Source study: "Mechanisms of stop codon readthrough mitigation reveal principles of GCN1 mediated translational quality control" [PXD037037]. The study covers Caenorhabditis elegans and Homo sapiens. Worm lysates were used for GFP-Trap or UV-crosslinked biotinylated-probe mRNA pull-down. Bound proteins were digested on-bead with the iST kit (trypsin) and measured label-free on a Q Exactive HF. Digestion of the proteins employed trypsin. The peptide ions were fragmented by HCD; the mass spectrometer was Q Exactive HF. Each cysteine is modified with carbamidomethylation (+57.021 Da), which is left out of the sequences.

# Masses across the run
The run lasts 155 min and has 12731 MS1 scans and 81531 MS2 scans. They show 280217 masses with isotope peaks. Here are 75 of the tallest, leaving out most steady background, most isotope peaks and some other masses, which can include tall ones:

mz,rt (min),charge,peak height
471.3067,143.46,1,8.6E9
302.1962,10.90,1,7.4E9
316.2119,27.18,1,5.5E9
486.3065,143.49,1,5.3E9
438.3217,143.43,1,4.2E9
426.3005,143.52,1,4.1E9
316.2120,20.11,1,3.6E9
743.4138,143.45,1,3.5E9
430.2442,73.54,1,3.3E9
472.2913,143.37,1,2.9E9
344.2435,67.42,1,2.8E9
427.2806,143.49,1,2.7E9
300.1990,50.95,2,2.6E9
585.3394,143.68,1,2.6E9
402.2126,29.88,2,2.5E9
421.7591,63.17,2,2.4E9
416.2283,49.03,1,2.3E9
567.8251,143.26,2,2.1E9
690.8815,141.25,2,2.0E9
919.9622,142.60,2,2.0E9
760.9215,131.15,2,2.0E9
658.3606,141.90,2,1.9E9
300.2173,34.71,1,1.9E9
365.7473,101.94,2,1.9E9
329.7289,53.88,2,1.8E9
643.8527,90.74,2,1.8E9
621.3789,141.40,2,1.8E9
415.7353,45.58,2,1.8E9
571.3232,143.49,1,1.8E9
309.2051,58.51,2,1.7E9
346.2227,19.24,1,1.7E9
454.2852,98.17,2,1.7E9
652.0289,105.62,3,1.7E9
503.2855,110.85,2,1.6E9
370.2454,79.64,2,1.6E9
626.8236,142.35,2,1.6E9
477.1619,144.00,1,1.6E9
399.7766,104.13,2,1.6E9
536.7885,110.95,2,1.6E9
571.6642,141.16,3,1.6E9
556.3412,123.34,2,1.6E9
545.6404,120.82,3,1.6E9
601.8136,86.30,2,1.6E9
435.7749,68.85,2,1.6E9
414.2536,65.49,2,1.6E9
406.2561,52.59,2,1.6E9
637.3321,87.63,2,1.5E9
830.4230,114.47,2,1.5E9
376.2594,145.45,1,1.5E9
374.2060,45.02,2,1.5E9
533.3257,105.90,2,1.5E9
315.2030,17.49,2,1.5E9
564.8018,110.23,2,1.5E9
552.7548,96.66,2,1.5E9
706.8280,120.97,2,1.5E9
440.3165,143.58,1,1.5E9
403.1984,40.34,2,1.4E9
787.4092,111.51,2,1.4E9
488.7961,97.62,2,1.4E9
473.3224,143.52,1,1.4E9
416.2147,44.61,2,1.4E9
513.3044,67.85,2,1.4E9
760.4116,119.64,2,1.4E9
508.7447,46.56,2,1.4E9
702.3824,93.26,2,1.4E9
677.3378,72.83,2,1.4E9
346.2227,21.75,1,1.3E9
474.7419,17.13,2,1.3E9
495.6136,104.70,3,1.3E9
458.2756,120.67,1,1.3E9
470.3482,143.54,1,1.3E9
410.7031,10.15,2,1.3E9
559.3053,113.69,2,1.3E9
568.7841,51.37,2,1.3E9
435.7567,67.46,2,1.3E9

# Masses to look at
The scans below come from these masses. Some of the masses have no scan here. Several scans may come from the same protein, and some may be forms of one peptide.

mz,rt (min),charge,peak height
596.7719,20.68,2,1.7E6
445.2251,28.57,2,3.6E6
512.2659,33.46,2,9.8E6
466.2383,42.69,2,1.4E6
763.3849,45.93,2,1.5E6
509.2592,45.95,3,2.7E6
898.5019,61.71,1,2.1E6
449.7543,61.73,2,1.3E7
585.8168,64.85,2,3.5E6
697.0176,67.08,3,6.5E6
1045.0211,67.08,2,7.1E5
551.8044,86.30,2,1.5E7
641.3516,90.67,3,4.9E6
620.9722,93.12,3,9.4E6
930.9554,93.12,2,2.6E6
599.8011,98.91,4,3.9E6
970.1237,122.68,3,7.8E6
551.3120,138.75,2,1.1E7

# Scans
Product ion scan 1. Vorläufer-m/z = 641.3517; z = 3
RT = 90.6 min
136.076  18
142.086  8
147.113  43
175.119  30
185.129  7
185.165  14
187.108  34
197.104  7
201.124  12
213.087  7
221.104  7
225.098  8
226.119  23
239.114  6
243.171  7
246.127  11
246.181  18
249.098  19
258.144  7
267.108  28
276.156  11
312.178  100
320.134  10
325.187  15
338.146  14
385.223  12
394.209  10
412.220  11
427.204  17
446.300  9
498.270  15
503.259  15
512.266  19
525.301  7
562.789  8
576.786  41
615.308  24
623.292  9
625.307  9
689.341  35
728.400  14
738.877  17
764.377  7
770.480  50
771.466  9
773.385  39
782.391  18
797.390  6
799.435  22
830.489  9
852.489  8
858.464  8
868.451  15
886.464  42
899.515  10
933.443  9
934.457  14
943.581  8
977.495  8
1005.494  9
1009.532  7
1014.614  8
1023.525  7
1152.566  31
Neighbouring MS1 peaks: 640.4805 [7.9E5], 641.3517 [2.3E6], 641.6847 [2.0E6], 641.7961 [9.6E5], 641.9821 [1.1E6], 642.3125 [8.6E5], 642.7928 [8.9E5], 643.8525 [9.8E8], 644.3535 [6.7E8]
Peptide candidates:
  RIDTELASHEPQVSLVK (99%)
From: Spectrin alpha chain (spc-1, G4S034)
Fragment annotation: 147.113 y1; 185.129 internal LA; 187.108 internal VS; 197.104 internal SH-CO; 201.124 internal SL; 225.098 internal SH; 226.119 internal PQ; 239.114 internal HE-CO; 246.181 y2; 249.098 internal HE-H2O; 267.108 internal HE; 325.187 internal PQV; 385.223 b3; 412.220 internal PQVS; 446.300 y4; 503.259 b9-H2O(2+); 512.266 b9(2+); 525.301 internal PQVSL; 576.786 b10(2+); 615.308 b5; 625.307 b11(2+); 689.341 b12(2+); 728.400 b6; 738.877 b13(2+); 770.480 y7; 773.385 b14-H2O(2+); 782.391 b14(2+); 799.435 b7; 858.464 a8; 868.451 b8-H2O; 886.464 b8; 899.515 y8; 1023.525 b9; 1152.566 b10

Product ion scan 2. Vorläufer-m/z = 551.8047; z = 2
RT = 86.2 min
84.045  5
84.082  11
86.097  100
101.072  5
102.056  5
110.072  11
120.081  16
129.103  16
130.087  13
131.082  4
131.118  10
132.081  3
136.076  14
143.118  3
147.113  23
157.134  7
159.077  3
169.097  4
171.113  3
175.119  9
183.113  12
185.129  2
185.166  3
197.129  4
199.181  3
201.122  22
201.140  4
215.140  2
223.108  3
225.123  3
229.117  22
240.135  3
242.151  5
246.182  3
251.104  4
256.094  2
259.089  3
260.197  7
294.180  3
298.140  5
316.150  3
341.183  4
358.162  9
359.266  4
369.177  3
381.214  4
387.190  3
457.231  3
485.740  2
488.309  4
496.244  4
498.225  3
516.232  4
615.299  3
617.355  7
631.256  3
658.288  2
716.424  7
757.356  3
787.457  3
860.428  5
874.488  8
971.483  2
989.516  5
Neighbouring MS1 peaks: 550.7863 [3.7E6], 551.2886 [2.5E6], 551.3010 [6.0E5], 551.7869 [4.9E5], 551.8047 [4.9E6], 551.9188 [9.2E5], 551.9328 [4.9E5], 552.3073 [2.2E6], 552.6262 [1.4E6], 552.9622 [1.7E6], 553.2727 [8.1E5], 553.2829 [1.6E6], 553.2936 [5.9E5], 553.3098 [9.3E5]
Peptide candidates:
  DLASVEN(+0.98)LLK (55%)
  DLSAVEN(+0.98)LLK (40%)
From: Spectrin alpha chain (spc-1, G4S034), if the peptide is right
Fragment annotation under the best match: 84.045 E-H2O immonium; 84.082 K-NH3 immonium; 86.097 L/I immonium; 102.056 E immonium; 129.103 y1-H2O; 130.087 y1-NH3; 131.082 internal AS-CO; 147.113 y1; 157.134 internal LA-CO; 159.077 internal AS; 185.129 internal LA; 201.122 a2; 229.117 b2; 260.197 y2; 298.140 internal SVE-H2O; 316.150 internal SVE; 358.162 internal EN(+0.98)L; 369.177 b4-H2O; 387.190 b4; 457.231 internal VEN(+0.98)L; 488.309 y4; 615.299 b6; 617.355 y5; 716.424 y6; 874.488 y8

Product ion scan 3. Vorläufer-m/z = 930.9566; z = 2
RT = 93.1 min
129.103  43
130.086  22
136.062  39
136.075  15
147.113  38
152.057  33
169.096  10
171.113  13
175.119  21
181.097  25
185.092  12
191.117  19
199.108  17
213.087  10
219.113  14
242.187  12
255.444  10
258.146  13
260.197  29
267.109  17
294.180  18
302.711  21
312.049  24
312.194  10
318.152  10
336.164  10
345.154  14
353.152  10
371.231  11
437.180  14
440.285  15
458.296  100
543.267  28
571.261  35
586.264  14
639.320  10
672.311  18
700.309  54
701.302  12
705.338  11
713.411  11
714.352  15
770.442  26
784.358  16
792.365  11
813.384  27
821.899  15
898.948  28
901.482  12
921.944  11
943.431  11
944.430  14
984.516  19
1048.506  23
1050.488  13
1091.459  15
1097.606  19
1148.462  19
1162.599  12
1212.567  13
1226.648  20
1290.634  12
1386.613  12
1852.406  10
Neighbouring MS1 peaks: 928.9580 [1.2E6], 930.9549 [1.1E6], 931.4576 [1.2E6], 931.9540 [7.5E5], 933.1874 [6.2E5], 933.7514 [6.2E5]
Peptide candidates:
  AFGSAHEIM(+15.99)MGPSAPTLK (55%)
  AFGSAHEIMM(+15.99)GPSAPTLK (40%)
From: GRounDhog (Hedgehog-like family) (grd-14, O02153)
Fragment annotation under the best match: 129.103 y1-H2O; 130.086 y1-NH3; 147.113 y1; 169.096 internal AP; 171.113 internal PT-CO; 181.097 internal PT-H2O; 185.092 internal PS; 191.117 a2; 199.108 internal PT; 219.113 b2; 242.187 y2-H2O; 260.197 y2; 267.109 internal HE; 294.180 internal PTL-H2O; 312.194 internal PTL; 345.154 b4-H2O; 440.285 y4-H2O; 458.296 y4; 543.267 a6; 571.261 b6; 672.311 a7; 700.309 b7; 705.338 y13-H2O(2+); 713.411 y7; 714.352 y13(2+); 770.442 y8; 792.365 b16-H2O(2+); 813.384 b8; 821.899 y16(2+); 898.948 precursor-CH4SO(2+); 901.482 y9; 921.944 precursor-H2O(2+); 984.516 y10-CH4SO; 1048.506 y10; 1091.459 b10; 1097.606 y11-CH4SO; 1226.648 y12-CH4SO; 1290.634 y12

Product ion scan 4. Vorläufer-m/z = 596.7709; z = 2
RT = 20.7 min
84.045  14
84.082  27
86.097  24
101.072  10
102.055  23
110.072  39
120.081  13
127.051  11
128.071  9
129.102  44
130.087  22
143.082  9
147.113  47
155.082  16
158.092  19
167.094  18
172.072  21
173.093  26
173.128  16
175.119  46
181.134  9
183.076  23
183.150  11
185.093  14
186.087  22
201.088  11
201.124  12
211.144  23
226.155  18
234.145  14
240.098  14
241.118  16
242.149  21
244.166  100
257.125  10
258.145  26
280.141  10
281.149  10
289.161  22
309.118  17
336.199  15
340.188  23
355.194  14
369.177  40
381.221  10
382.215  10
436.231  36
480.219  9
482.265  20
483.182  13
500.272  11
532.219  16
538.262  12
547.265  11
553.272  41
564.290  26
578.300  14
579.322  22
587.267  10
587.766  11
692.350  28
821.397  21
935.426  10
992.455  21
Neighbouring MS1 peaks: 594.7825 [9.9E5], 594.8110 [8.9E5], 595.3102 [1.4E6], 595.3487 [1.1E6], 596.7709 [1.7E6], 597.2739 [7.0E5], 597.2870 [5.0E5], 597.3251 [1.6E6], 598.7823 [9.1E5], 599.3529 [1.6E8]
Peptide candidates:
  EAGNEQQFNR (99%)
From: Spectrin alpha chain (spc-1, G4S034)
Fragment annotation: 84.045 E-H2O immonium; 101.072 Q immonium; 102.055 a1; 120.081 F immonium; 158.092 y1-NH3; 173.093 a2; 175.119 y1; 183.076 b2-H2O; 201.088 b2; 240.098 b3-H2O; 289.161 y2; 436.231 y3; 483.182 b5-H2O; 547.265 y4-NH3; 564.290 y4; 587.766 precursor-H2O(2+); 692.350 y5; 821.397 y6; 935.426 y7; 992.455 y8

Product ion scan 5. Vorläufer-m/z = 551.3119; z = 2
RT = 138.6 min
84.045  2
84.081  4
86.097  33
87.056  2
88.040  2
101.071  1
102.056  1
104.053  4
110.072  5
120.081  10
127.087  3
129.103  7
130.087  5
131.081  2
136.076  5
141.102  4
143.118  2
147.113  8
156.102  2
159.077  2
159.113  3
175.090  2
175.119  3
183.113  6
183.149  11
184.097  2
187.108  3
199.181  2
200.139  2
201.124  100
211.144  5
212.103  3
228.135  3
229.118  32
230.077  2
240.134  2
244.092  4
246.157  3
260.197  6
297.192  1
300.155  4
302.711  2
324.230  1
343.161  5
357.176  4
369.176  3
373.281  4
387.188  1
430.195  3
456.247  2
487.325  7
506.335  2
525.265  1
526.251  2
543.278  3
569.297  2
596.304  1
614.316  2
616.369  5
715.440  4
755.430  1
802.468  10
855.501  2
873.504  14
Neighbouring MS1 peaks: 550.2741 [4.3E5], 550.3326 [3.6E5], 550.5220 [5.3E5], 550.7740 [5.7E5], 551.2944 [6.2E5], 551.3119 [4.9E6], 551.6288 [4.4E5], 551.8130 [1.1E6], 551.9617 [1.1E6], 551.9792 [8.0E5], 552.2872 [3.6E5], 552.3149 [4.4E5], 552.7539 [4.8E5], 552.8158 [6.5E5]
Peptide candidates:
  DLASVENLLK (99%)
From: Spectrin alpha chain (spc-1, G4S034)
Fragment annotation: 84.045 E-H2O immonium; 84.081 K-NH3 immonium; 86.097 L/I immonium; 87.056 N immonium; 88.040 a1; 102.056 E immonium; 129.103 y1-H2O; 130.087 y1-NH3; 131.081 internal AS-CO; 147.113 y1; 159.077 internal AS; 159.113 internal SV-CO; 187.108 internal SV; 200.139 internal NL-CO; 201.124 a2; 228.135 internal NL; 229.118 b2; 244.092 internal EN; 260.197 y2; 300.155 b3; 343.161 internal VEN; 357.176 internal ENL; 369.176 b4-H2O; 373.281 y3; 387.188 b4; 430.195 internal SVEN; 456.247 internal VENL; 487.325 y4; 616.369 y5; 715.440 y6; 802.468 y7; 855.501 y8-H2O; 873.504 y8

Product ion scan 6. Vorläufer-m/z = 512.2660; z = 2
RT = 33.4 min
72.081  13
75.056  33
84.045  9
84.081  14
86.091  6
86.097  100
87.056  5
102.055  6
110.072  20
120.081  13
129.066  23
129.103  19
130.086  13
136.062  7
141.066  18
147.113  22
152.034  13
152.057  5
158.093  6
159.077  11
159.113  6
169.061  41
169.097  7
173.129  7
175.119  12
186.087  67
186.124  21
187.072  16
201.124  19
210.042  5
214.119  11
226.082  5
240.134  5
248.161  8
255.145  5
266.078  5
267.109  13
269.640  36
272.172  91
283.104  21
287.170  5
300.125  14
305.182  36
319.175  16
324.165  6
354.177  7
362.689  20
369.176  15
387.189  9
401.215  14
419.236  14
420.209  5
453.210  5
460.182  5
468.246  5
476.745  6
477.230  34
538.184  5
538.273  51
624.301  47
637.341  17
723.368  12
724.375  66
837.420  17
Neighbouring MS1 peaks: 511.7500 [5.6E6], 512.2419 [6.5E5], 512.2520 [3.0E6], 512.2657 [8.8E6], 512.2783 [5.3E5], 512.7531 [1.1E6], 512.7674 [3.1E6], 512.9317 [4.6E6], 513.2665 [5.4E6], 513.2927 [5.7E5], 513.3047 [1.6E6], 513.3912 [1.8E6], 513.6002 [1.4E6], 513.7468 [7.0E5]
Peptide candidates: no confident match
A peptide near this m/z would explain some peaks: GQNVFGDGTK (2+), giving 147.113 y1; 186.087 b2; 248.161 y2; 305.182 y3; 420.209 y4; 477.230 y5; 624.301 y6; 723.368 y7

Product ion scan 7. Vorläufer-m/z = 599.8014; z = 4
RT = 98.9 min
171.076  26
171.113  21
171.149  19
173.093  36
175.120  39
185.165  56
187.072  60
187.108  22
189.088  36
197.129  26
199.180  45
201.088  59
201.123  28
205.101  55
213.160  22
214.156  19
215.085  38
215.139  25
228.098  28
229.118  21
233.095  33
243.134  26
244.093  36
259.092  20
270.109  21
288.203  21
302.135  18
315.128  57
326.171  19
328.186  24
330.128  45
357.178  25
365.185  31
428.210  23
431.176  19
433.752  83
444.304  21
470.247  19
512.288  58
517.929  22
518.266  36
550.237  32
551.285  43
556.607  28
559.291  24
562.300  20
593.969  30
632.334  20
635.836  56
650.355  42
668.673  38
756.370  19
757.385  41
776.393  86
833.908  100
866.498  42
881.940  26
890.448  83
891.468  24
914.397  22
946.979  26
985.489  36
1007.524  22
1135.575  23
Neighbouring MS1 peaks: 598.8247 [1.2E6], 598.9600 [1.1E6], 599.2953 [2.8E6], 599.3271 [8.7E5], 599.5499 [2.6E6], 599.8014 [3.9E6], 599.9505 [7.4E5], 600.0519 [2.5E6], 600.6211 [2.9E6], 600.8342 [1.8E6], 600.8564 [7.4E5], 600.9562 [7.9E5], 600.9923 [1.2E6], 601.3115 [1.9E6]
Peptide candidates:
  STGEQIIDSGHFAADHIGDRLR at M+1 (99%)
From: Spectrin alpha chain (spc-1, G4S034)
Fragment annotation: 171.076 b2-H2O; 175.120 y1; 189.088 b2; 228.098 b3-H2O; 288.203 y2; 315.128 internal GEQ; 433.752 y7(2+); 444.304 y3; 517.929 y14(3+); 518.266 y9-NH3(2+); 562.300 y10(2+); 593.969 y16(3+); 635.836 y11(2+); 776.393 y14(2+); 833.908 y15(2+); 866.498 y7; 881.940 y16-NH3(2+); 890.448 y16(2+)

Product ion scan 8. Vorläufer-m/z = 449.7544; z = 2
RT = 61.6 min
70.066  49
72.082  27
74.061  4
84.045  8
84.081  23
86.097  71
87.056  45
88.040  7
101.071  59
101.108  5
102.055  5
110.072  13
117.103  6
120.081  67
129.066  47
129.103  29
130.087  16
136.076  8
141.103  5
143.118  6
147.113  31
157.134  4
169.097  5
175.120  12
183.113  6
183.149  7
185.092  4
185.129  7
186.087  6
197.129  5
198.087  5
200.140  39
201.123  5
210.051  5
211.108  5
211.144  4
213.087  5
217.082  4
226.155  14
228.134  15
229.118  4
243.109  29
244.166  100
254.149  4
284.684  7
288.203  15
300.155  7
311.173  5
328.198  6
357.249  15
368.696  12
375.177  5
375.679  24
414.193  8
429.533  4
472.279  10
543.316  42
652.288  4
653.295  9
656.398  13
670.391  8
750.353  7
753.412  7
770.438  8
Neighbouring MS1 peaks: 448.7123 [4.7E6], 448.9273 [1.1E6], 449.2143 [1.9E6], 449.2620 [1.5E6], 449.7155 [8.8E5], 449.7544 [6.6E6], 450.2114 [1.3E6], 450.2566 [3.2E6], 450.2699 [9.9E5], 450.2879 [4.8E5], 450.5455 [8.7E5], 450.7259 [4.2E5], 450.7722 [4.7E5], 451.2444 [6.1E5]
Peptide candidates:
  GANIADLPK (99%)
From: GRounDhog (Hedgehog-like family) (grd-14, O02153)
Fragment annotation: 70.066 P immonium; 84.081 K-NH3 immonium; 86.097 L/I immonium; 87.056 N immonium; 88.040 D immonium; 101.071 a2; 101.108 K immonium; 129.066 b2; 129.103 y1-H2O; 130.087 y1-NH3; 147.113 y1; 157.134 internal IA-CO; 183.149 internal LP-CO; 185.129 internal IA; 186.087 internal AN; 200.140 internal NI-CO; 201.123 internal DL-CO; 211.144 internal LP; 226.155 y2-H2O; 228.134 internal NI; 229.118 internal DL; 243.109 b3; 244.166 y2; 300.155 internal IAD; 357.249 y3; 472.279 y4; 543.316 y5; 656.398 y6; 753.412 y7-NH3; 770.438 y7

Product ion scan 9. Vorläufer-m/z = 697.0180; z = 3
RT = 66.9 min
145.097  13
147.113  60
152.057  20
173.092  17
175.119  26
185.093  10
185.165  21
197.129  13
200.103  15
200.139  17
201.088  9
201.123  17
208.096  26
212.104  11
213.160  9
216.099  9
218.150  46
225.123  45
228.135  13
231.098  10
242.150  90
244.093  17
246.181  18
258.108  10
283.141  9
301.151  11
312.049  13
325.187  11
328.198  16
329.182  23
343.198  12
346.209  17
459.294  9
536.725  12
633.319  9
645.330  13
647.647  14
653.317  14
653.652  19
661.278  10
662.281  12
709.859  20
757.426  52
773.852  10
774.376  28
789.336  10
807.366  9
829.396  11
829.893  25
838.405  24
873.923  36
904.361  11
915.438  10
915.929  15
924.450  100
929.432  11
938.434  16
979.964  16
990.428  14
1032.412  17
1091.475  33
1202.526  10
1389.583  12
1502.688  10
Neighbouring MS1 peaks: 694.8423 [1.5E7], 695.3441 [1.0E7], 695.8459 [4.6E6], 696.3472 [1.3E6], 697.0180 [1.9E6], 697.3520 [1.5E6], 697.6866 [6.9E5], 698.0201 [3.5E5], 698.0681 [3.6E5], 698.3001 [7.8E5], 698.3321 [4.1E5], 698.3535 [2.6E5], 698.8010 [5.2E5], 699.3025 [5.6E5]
Peptide candidates:
  LQTAQEENFRDPSNLQAK (99%)
From: Spectrin alpha chain (spc-1, G4S034)
Fragment annotation: 145.097 internal TA-CO; 147.113 y1; 173.092 internal TA; 185.093 internal PS; 200.103 internal AQ; 200.139 y2-H2O; 201.123 y2-NH3; 216.099 internal EN-CO; 218.150 y2; 225.123 b2-NH3; 228.135 internal NL; 242.150 b2; 244.093 internal EN; 258.108 internal QE; 283.141 internal QTA-H2O; 301.151 internal QTA; 325.187 b3-H2O; 328.198 y3-H2O; 329.182 y3-NH3; 343.198 b3; 346.209 y3; 459.294 y4; 645.330 y11(2+); 709.859 y12(2+); 757.426 y7; 774.376 y13(2+); 807.366 b14-NH3(2+); 829.396 y14-H2O(2+); 829.893 y14-NH3(2+); 838.405 y14(2+); 873.923 y15(2+); 915.438 y16-H2O(2+); 915.929 y16-NH3(2+); 924.450 y16(2+); 979.964 y17-NH3(2+)

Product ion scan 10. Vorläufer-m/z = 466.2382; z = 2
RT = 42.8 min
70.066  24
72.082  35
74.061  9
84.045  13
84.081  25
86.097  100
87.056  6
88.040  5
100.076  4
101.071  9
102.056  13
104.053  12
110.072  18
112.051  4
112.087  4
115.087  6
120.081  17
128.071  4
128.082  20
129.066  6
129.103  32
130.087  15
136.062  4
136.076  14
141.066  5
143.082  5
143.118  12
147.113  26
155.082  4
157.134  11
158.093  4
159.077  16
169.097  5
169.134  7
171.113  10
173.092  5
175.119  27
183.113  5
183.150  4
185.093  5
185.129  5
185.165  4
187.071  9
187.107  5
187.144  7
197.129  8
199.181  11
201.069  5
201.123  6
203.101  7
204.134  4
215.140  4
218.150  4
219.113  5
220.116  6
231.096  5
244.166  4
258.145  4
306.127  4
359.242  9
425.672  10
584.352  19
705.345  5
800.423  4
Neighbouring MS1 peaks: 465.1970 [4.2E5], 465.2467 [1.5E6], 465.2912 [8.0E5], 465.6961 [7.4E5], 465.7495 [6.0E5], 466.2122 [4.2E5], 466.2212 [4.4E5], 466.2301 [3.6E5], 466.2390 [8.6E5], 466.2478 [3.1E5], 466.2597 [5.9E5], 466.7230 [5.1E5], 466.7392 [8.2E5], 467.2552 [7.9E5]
Peptide candidates:
  MSEPALQR (90%)
From: Ran GTPase-activating protein 2 (ran-2, P34342)
Fragment annotation: 70.066 P immonium; 84.045 E-H2O immonium; 86.097 L/I immonium; 101.071 Q immonium; 102.056 E immonium; 104.053 M immonium; 112.087 R-NH3 immonium; 158.093 y1-NH3; 175.119 y1; 201.069 b2-H2O; 584.352 y5; 800.423 y7

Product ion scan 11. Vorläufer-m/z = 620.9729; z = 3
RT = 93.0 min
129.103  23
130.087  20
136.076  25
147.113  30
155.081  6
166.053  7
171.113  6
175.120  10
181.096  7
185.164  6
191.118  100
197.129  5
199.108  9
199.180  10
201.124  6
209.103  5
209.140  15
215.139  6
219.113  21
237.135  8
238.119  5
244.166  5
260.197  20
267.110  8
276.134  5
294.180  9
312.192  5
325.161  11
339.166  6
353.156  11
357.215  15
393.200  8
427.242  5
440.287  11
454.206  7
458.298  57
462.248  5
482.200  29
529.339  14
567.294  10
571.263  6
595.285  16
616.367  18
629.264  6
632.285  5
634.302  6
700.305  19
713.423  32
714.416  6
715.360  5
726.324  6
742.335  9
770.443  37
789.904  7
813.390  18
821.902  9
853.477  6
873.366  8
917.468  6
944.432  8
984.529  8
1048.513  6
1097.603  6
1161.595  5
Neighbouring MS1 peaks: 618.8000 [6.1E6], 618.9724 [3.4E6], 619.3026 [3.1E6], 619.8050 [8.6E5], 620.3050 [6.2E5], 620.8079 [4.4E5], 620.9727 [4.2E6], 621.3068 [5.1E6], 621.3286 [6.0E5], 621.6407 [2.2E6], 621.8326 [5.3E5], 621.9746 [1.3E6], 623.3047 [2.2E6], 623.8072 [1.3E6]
Peptide candidates:
  AFGSAHEIMM(+15.99)GPSAPTLK (98%)
From: GRounDhog (Hedgehog-like family) (grd-14, O02153)
Fragment annotation: 129.103 y1-H2O; 130.087 y1-NH3; 147.113 y1; 155.081 internal GP; 171.113 internal PT-CO; 181.096 internal PT-H2O; 191.118 a2; 197.129 internal TL-H2O; 199.108 internal PT; 209.103 internal AH; 215.139 internal TL; 219.113 b2; 260.197 y2; 267.110 internal HE; 276.134 b3; 294.180 internal PTL-H2O; 312.192 internal PTL; 353.156 internal GSAH; 357.215 y7(2+); 440.287 y4-H2O; 458.298 y4; 529.339 y5; 571.263 b6; 616.367 y6; 700.305 b7; 713.423 y7; 770.443 y8; 789.904 y16-CH4SO(2+); 813.390 b8; 821.902 y16(2+); 853.477 y9-CH4SO; 944.432 b9; 1048.513 y10; 1097.603 y11-CH4SO; 1161.595 y11

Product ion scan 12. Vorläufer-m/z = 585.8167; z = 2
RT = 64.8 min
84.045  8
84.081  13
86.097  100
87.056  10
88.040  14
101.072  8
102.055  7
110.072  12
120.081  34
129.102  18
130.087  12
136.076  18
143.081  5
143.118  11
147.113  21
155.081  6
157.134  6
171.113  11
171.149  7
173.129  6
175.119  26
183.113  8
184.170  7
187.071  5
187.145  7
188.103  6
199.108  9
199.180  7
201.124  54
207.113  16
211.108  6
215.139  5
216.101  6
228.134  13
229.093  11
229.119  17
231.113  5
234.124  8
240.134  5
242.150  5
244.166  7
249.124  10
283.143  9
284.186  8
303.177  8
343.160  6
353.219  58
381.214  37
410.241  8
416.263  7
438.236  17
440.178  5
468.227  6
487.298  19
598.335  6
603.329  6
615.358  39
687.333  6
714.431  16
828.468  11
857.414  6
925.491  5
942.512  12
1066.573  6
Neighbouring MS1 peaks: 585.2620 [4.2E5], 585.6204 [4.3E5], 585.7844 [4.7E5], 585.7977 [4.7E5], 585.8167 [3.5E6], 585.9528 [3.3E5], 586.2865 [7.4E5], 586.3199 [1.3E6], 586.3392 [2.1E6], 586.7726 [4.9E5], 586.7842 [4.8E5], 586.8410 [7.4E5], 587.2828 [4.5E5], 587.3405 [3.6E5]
Peptide candidates:
  DLNNVQALQR (99%)
From: Spectrin alpha chain (spc-1, G4S034)
Fragment annotation: 84.045 Q-NH3 immonium; 86.097 L/I immonium; 87.056 N immonium; 88.040 a1; 101.072 Q immonium; 175.119 y1; 201.124 a2; 211.108 b2-H2O; 228.134 internal LN; 229.093 internal NN; 229.119 b2; 242.150 internal LQ; 303.177 y2; 343.160 b3; 416.263 y3; 440.178 b4-NH3; 487.298 y4; 598.335 y5-NH3; 615.358 y5; 714.431 y6; 828.468 y7; 925.491 y8-NH3; 942.512 y8

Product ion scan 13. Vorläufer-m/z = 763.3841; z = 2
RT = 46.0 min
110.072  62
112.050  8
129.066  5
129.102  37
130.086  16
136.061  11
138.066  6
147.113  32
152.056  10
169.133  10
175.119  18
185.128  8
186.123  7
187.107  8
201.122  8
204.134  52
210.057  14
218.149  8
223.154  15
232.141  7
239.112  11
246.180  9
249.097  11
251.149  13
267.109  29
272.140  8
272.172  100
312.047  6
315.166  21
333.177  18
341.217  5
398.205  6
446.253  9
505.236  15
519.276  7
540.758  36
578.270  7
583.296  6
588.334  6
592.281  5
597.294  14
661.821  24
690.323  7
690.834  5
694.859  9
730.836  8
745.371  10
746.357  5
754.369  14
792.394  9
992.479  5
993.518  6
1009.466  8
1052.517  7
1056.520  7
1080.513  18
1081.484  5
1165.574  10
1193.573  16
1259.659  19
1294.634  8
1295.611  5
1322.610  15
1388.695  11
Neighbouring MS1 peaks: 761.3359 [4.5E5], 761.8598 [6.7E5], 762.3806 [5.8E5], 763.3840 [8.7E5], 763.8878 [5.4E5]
Peptide candidates:
  HEGTERDLAALEGK (99%)
From: Spectrin alpha chain (spc-1, G4S034)
Fragment annotation: 110.072 H immonium; 129.102 y1-H2O; 130.086 y1-NH3; 147.113 y1; 185.128 internal LA; 186.123 y2-H2O; 187.107 y2-NH3; 204.134 y2; 239.112 a2; 249.097 b2-H2O; 267.109 b2; 315.166 y3-H2O; 333.177 y3; 446.253 y4; 505.236 b9(2+); 540.758 b10(2+); 588.334 y6; 597.294 b11(2+); 661.821 b12(2+); 690.323 b13(2+); 694.859 y13(2+); 754.369 precursor-H2O(2+); 1009.466 b9; 1052.517 a10; 1080.513 b10; 1193.573 b11; 1259.659 y12; 1294.634 a12; 1322.610 b12; 1388.695 y13

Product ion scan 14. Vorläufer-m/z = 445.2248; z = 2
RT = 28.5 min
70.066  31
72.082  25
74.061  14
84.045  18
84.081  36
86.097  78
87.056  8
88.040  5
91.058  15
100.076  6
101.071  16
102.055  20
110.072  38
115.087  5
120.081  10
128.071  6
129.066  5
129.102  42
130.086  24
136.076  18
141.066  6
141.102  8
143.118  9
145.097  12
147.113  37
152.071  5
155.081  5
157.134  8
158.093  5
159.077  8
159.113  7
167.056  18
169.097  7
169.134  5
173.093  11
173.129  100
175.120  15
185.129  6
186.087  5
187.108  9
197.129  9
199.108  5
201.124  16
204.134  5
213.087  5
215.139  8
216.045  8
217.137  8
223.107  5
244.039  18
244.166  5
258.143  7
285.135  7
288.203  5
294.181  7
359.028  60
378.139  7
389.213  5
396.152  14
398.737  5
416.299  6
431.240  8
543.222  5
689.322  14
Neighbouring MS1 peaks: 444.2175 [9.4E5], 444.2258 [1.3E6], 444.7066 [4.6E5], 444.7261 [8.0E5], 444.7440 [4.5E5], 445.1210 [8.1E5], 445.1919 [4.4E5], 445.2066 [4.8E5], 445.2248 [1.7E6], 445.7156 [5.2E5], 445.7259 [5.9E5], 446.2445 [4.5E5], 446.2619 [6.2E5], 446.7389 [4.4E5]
Peptide candidates:
  SIEEHFK (50%)
From: RING-type domain-containing protein (rcs-1, A8WFJ8), if the peptide is right
Fragment annotation: 84.045 E-H2O immonium; 84.081 K-NH3 immonium; 86.097 L/I immonium; 102.055 E immonium; 110.072 H immonium; 120.081 F immonium; 129.102 y1-H2O; 130.086 y1-NH3; 147.113 y1; 173.129 a2; 201.124 b2; 294.181 y2; 378.139 internal EEH-H2O; 396.152 internal EEH; 431.240 y3; 543.222 internal EEHF; 689.322 y5

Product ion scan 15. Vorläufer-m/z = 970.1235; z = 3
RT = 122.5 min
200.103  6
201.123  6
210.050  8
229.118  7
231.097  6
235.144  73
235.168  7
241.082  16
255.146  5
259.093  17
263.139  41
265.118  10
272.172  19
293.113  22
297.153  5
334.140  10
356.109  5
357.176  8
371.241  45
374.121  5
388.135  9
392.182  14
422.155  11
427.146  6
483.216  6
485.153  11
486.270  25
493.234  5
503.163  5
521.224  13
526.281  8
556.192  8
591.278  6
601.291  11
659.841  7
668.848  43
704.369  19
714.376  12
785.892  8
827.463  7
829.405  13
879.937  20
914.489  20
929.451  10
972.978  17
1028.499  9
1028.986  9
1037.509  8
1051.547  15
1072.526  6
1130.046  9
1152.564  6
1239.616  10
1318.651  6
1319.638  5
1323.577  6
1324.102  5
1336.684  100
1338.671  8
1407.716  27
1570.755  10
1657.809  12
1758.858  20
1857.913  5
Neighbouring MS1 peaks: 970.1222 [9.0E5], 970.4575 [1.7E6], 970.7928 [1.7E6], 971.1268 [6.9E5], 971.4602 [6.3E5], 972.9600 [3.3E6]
Peptide candidates:
  VYEEEDAQSVTSYAPSTHSIIDDVPR (99%)
From: Mitochondrial scaffolding protein 1 (mics-1, Q22638)
Fragment annotation: 200.103 internal AQ; 201.123 internal VT; 229.118 internal ID; 231.097 internal EE-CO; 235.144 a2; 241.082 internal EE-H2O; 255.146 y2-NH3; 259.093 internal EE; 263.139 b2; 265.118 internal YE-CO; 272.172 y2; 293.113 internal YE; 356.109 internal EED-H2O; 357.176 internal APST; 371.241 y3; 374.121 internal EED; 388.135 internal EEE; 392.182 b3; 422.155 internal YEE; 486.270 y4; 503.163 internal EEED; 521.224 b4; 526.281 y9(2+); 601.291 y5; 659.841 y12-H2O(2+); 668.848 y12(2+); 704.369 y13(2+); 714.376 y6; 785.892 y14(2+); 827.463 y7; 829.405 y15(2+); 879.937 y16(2+); 914.489 y8; 972.978 y18(2+); 1028.499 y19-NH3(2+); 1051.547 y9; 1072.526 y20(2+); 1130.046 y21(2+); 1239.616 y11; 1318.651 y12-H2O; 1319.638 y12-NH3; 1336.684 y12; 1407.716 y13; 1570.755 y14; 1657.809 y15; 1758.858 y16; 1857.913 y17

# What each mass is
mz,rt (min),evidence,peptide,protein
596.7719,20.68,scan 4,EAGNEQQFNR,spc-1
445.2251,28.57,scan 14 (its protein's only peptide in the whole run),SIEEHFK (only a guess),"rcs-1, if the peptide is right (rests on one peptide)"
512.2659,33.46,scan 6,not assigned,-
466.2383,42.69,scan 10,MSEPALQR,ran-2
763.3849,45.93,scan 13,HEGTERDLAALEGK,spc-1
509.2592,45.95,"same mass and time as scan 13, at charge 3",HEGTERDLAALEGK,spc-1
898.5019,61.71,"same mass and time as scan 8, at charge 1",GANIADLPK,grd-14
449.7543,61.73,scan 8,GANIADLPK,grd-14
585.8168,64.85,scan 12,DLNNVQALQR,spc-1
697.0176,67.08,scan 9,LQTAQEENFRDPSNLQAK,spc-1
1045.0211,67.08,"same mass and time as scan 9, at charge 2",LQTAQEENFRDPSNLQAK,spc-1
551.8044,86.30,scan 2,DLASVEN(+0.98)LLK (uncertain),"spc-1, if the peptide is right"
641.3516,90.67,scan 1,RIDTELASHEPQVSLVK,spc-1
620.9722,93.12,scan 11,AFGSAHEIMM(+15.99)GPSAPTLK,grd-14
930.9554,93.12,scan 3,AFGSAHEIM(+15.99)MGPSAPTLK (site uncertain),grd-14
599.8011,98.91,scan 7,STGEQIIDSGHFAADHIGDRLR at M+1,spc-1
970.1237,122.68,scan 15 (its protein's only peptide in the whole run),VYEEEDAQSVTSYAPSTHSIIDDVPR,mics-1 (rests on one peptide)
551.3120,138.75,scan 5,DLASVENLLK,spc-1

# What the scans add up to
- Scans 1, 4, 5, 7, 9, 12 and 13: 7 peptides of Spectrin alpha chain (spc-1, G4S034). These scans cover residues 81-98, 303-312, 314-327, 650-671, 693-702, 1646-1655 and 1765-1781 of its 2427 residues. Scan 2 may belong here too.
- Scans 3, 8 and 11: 2 peptides of GRounDhog (Hedgehog-like family) (grd-14, O02153). These scans cover residues 74-91 and 141-149 of its 154 residues.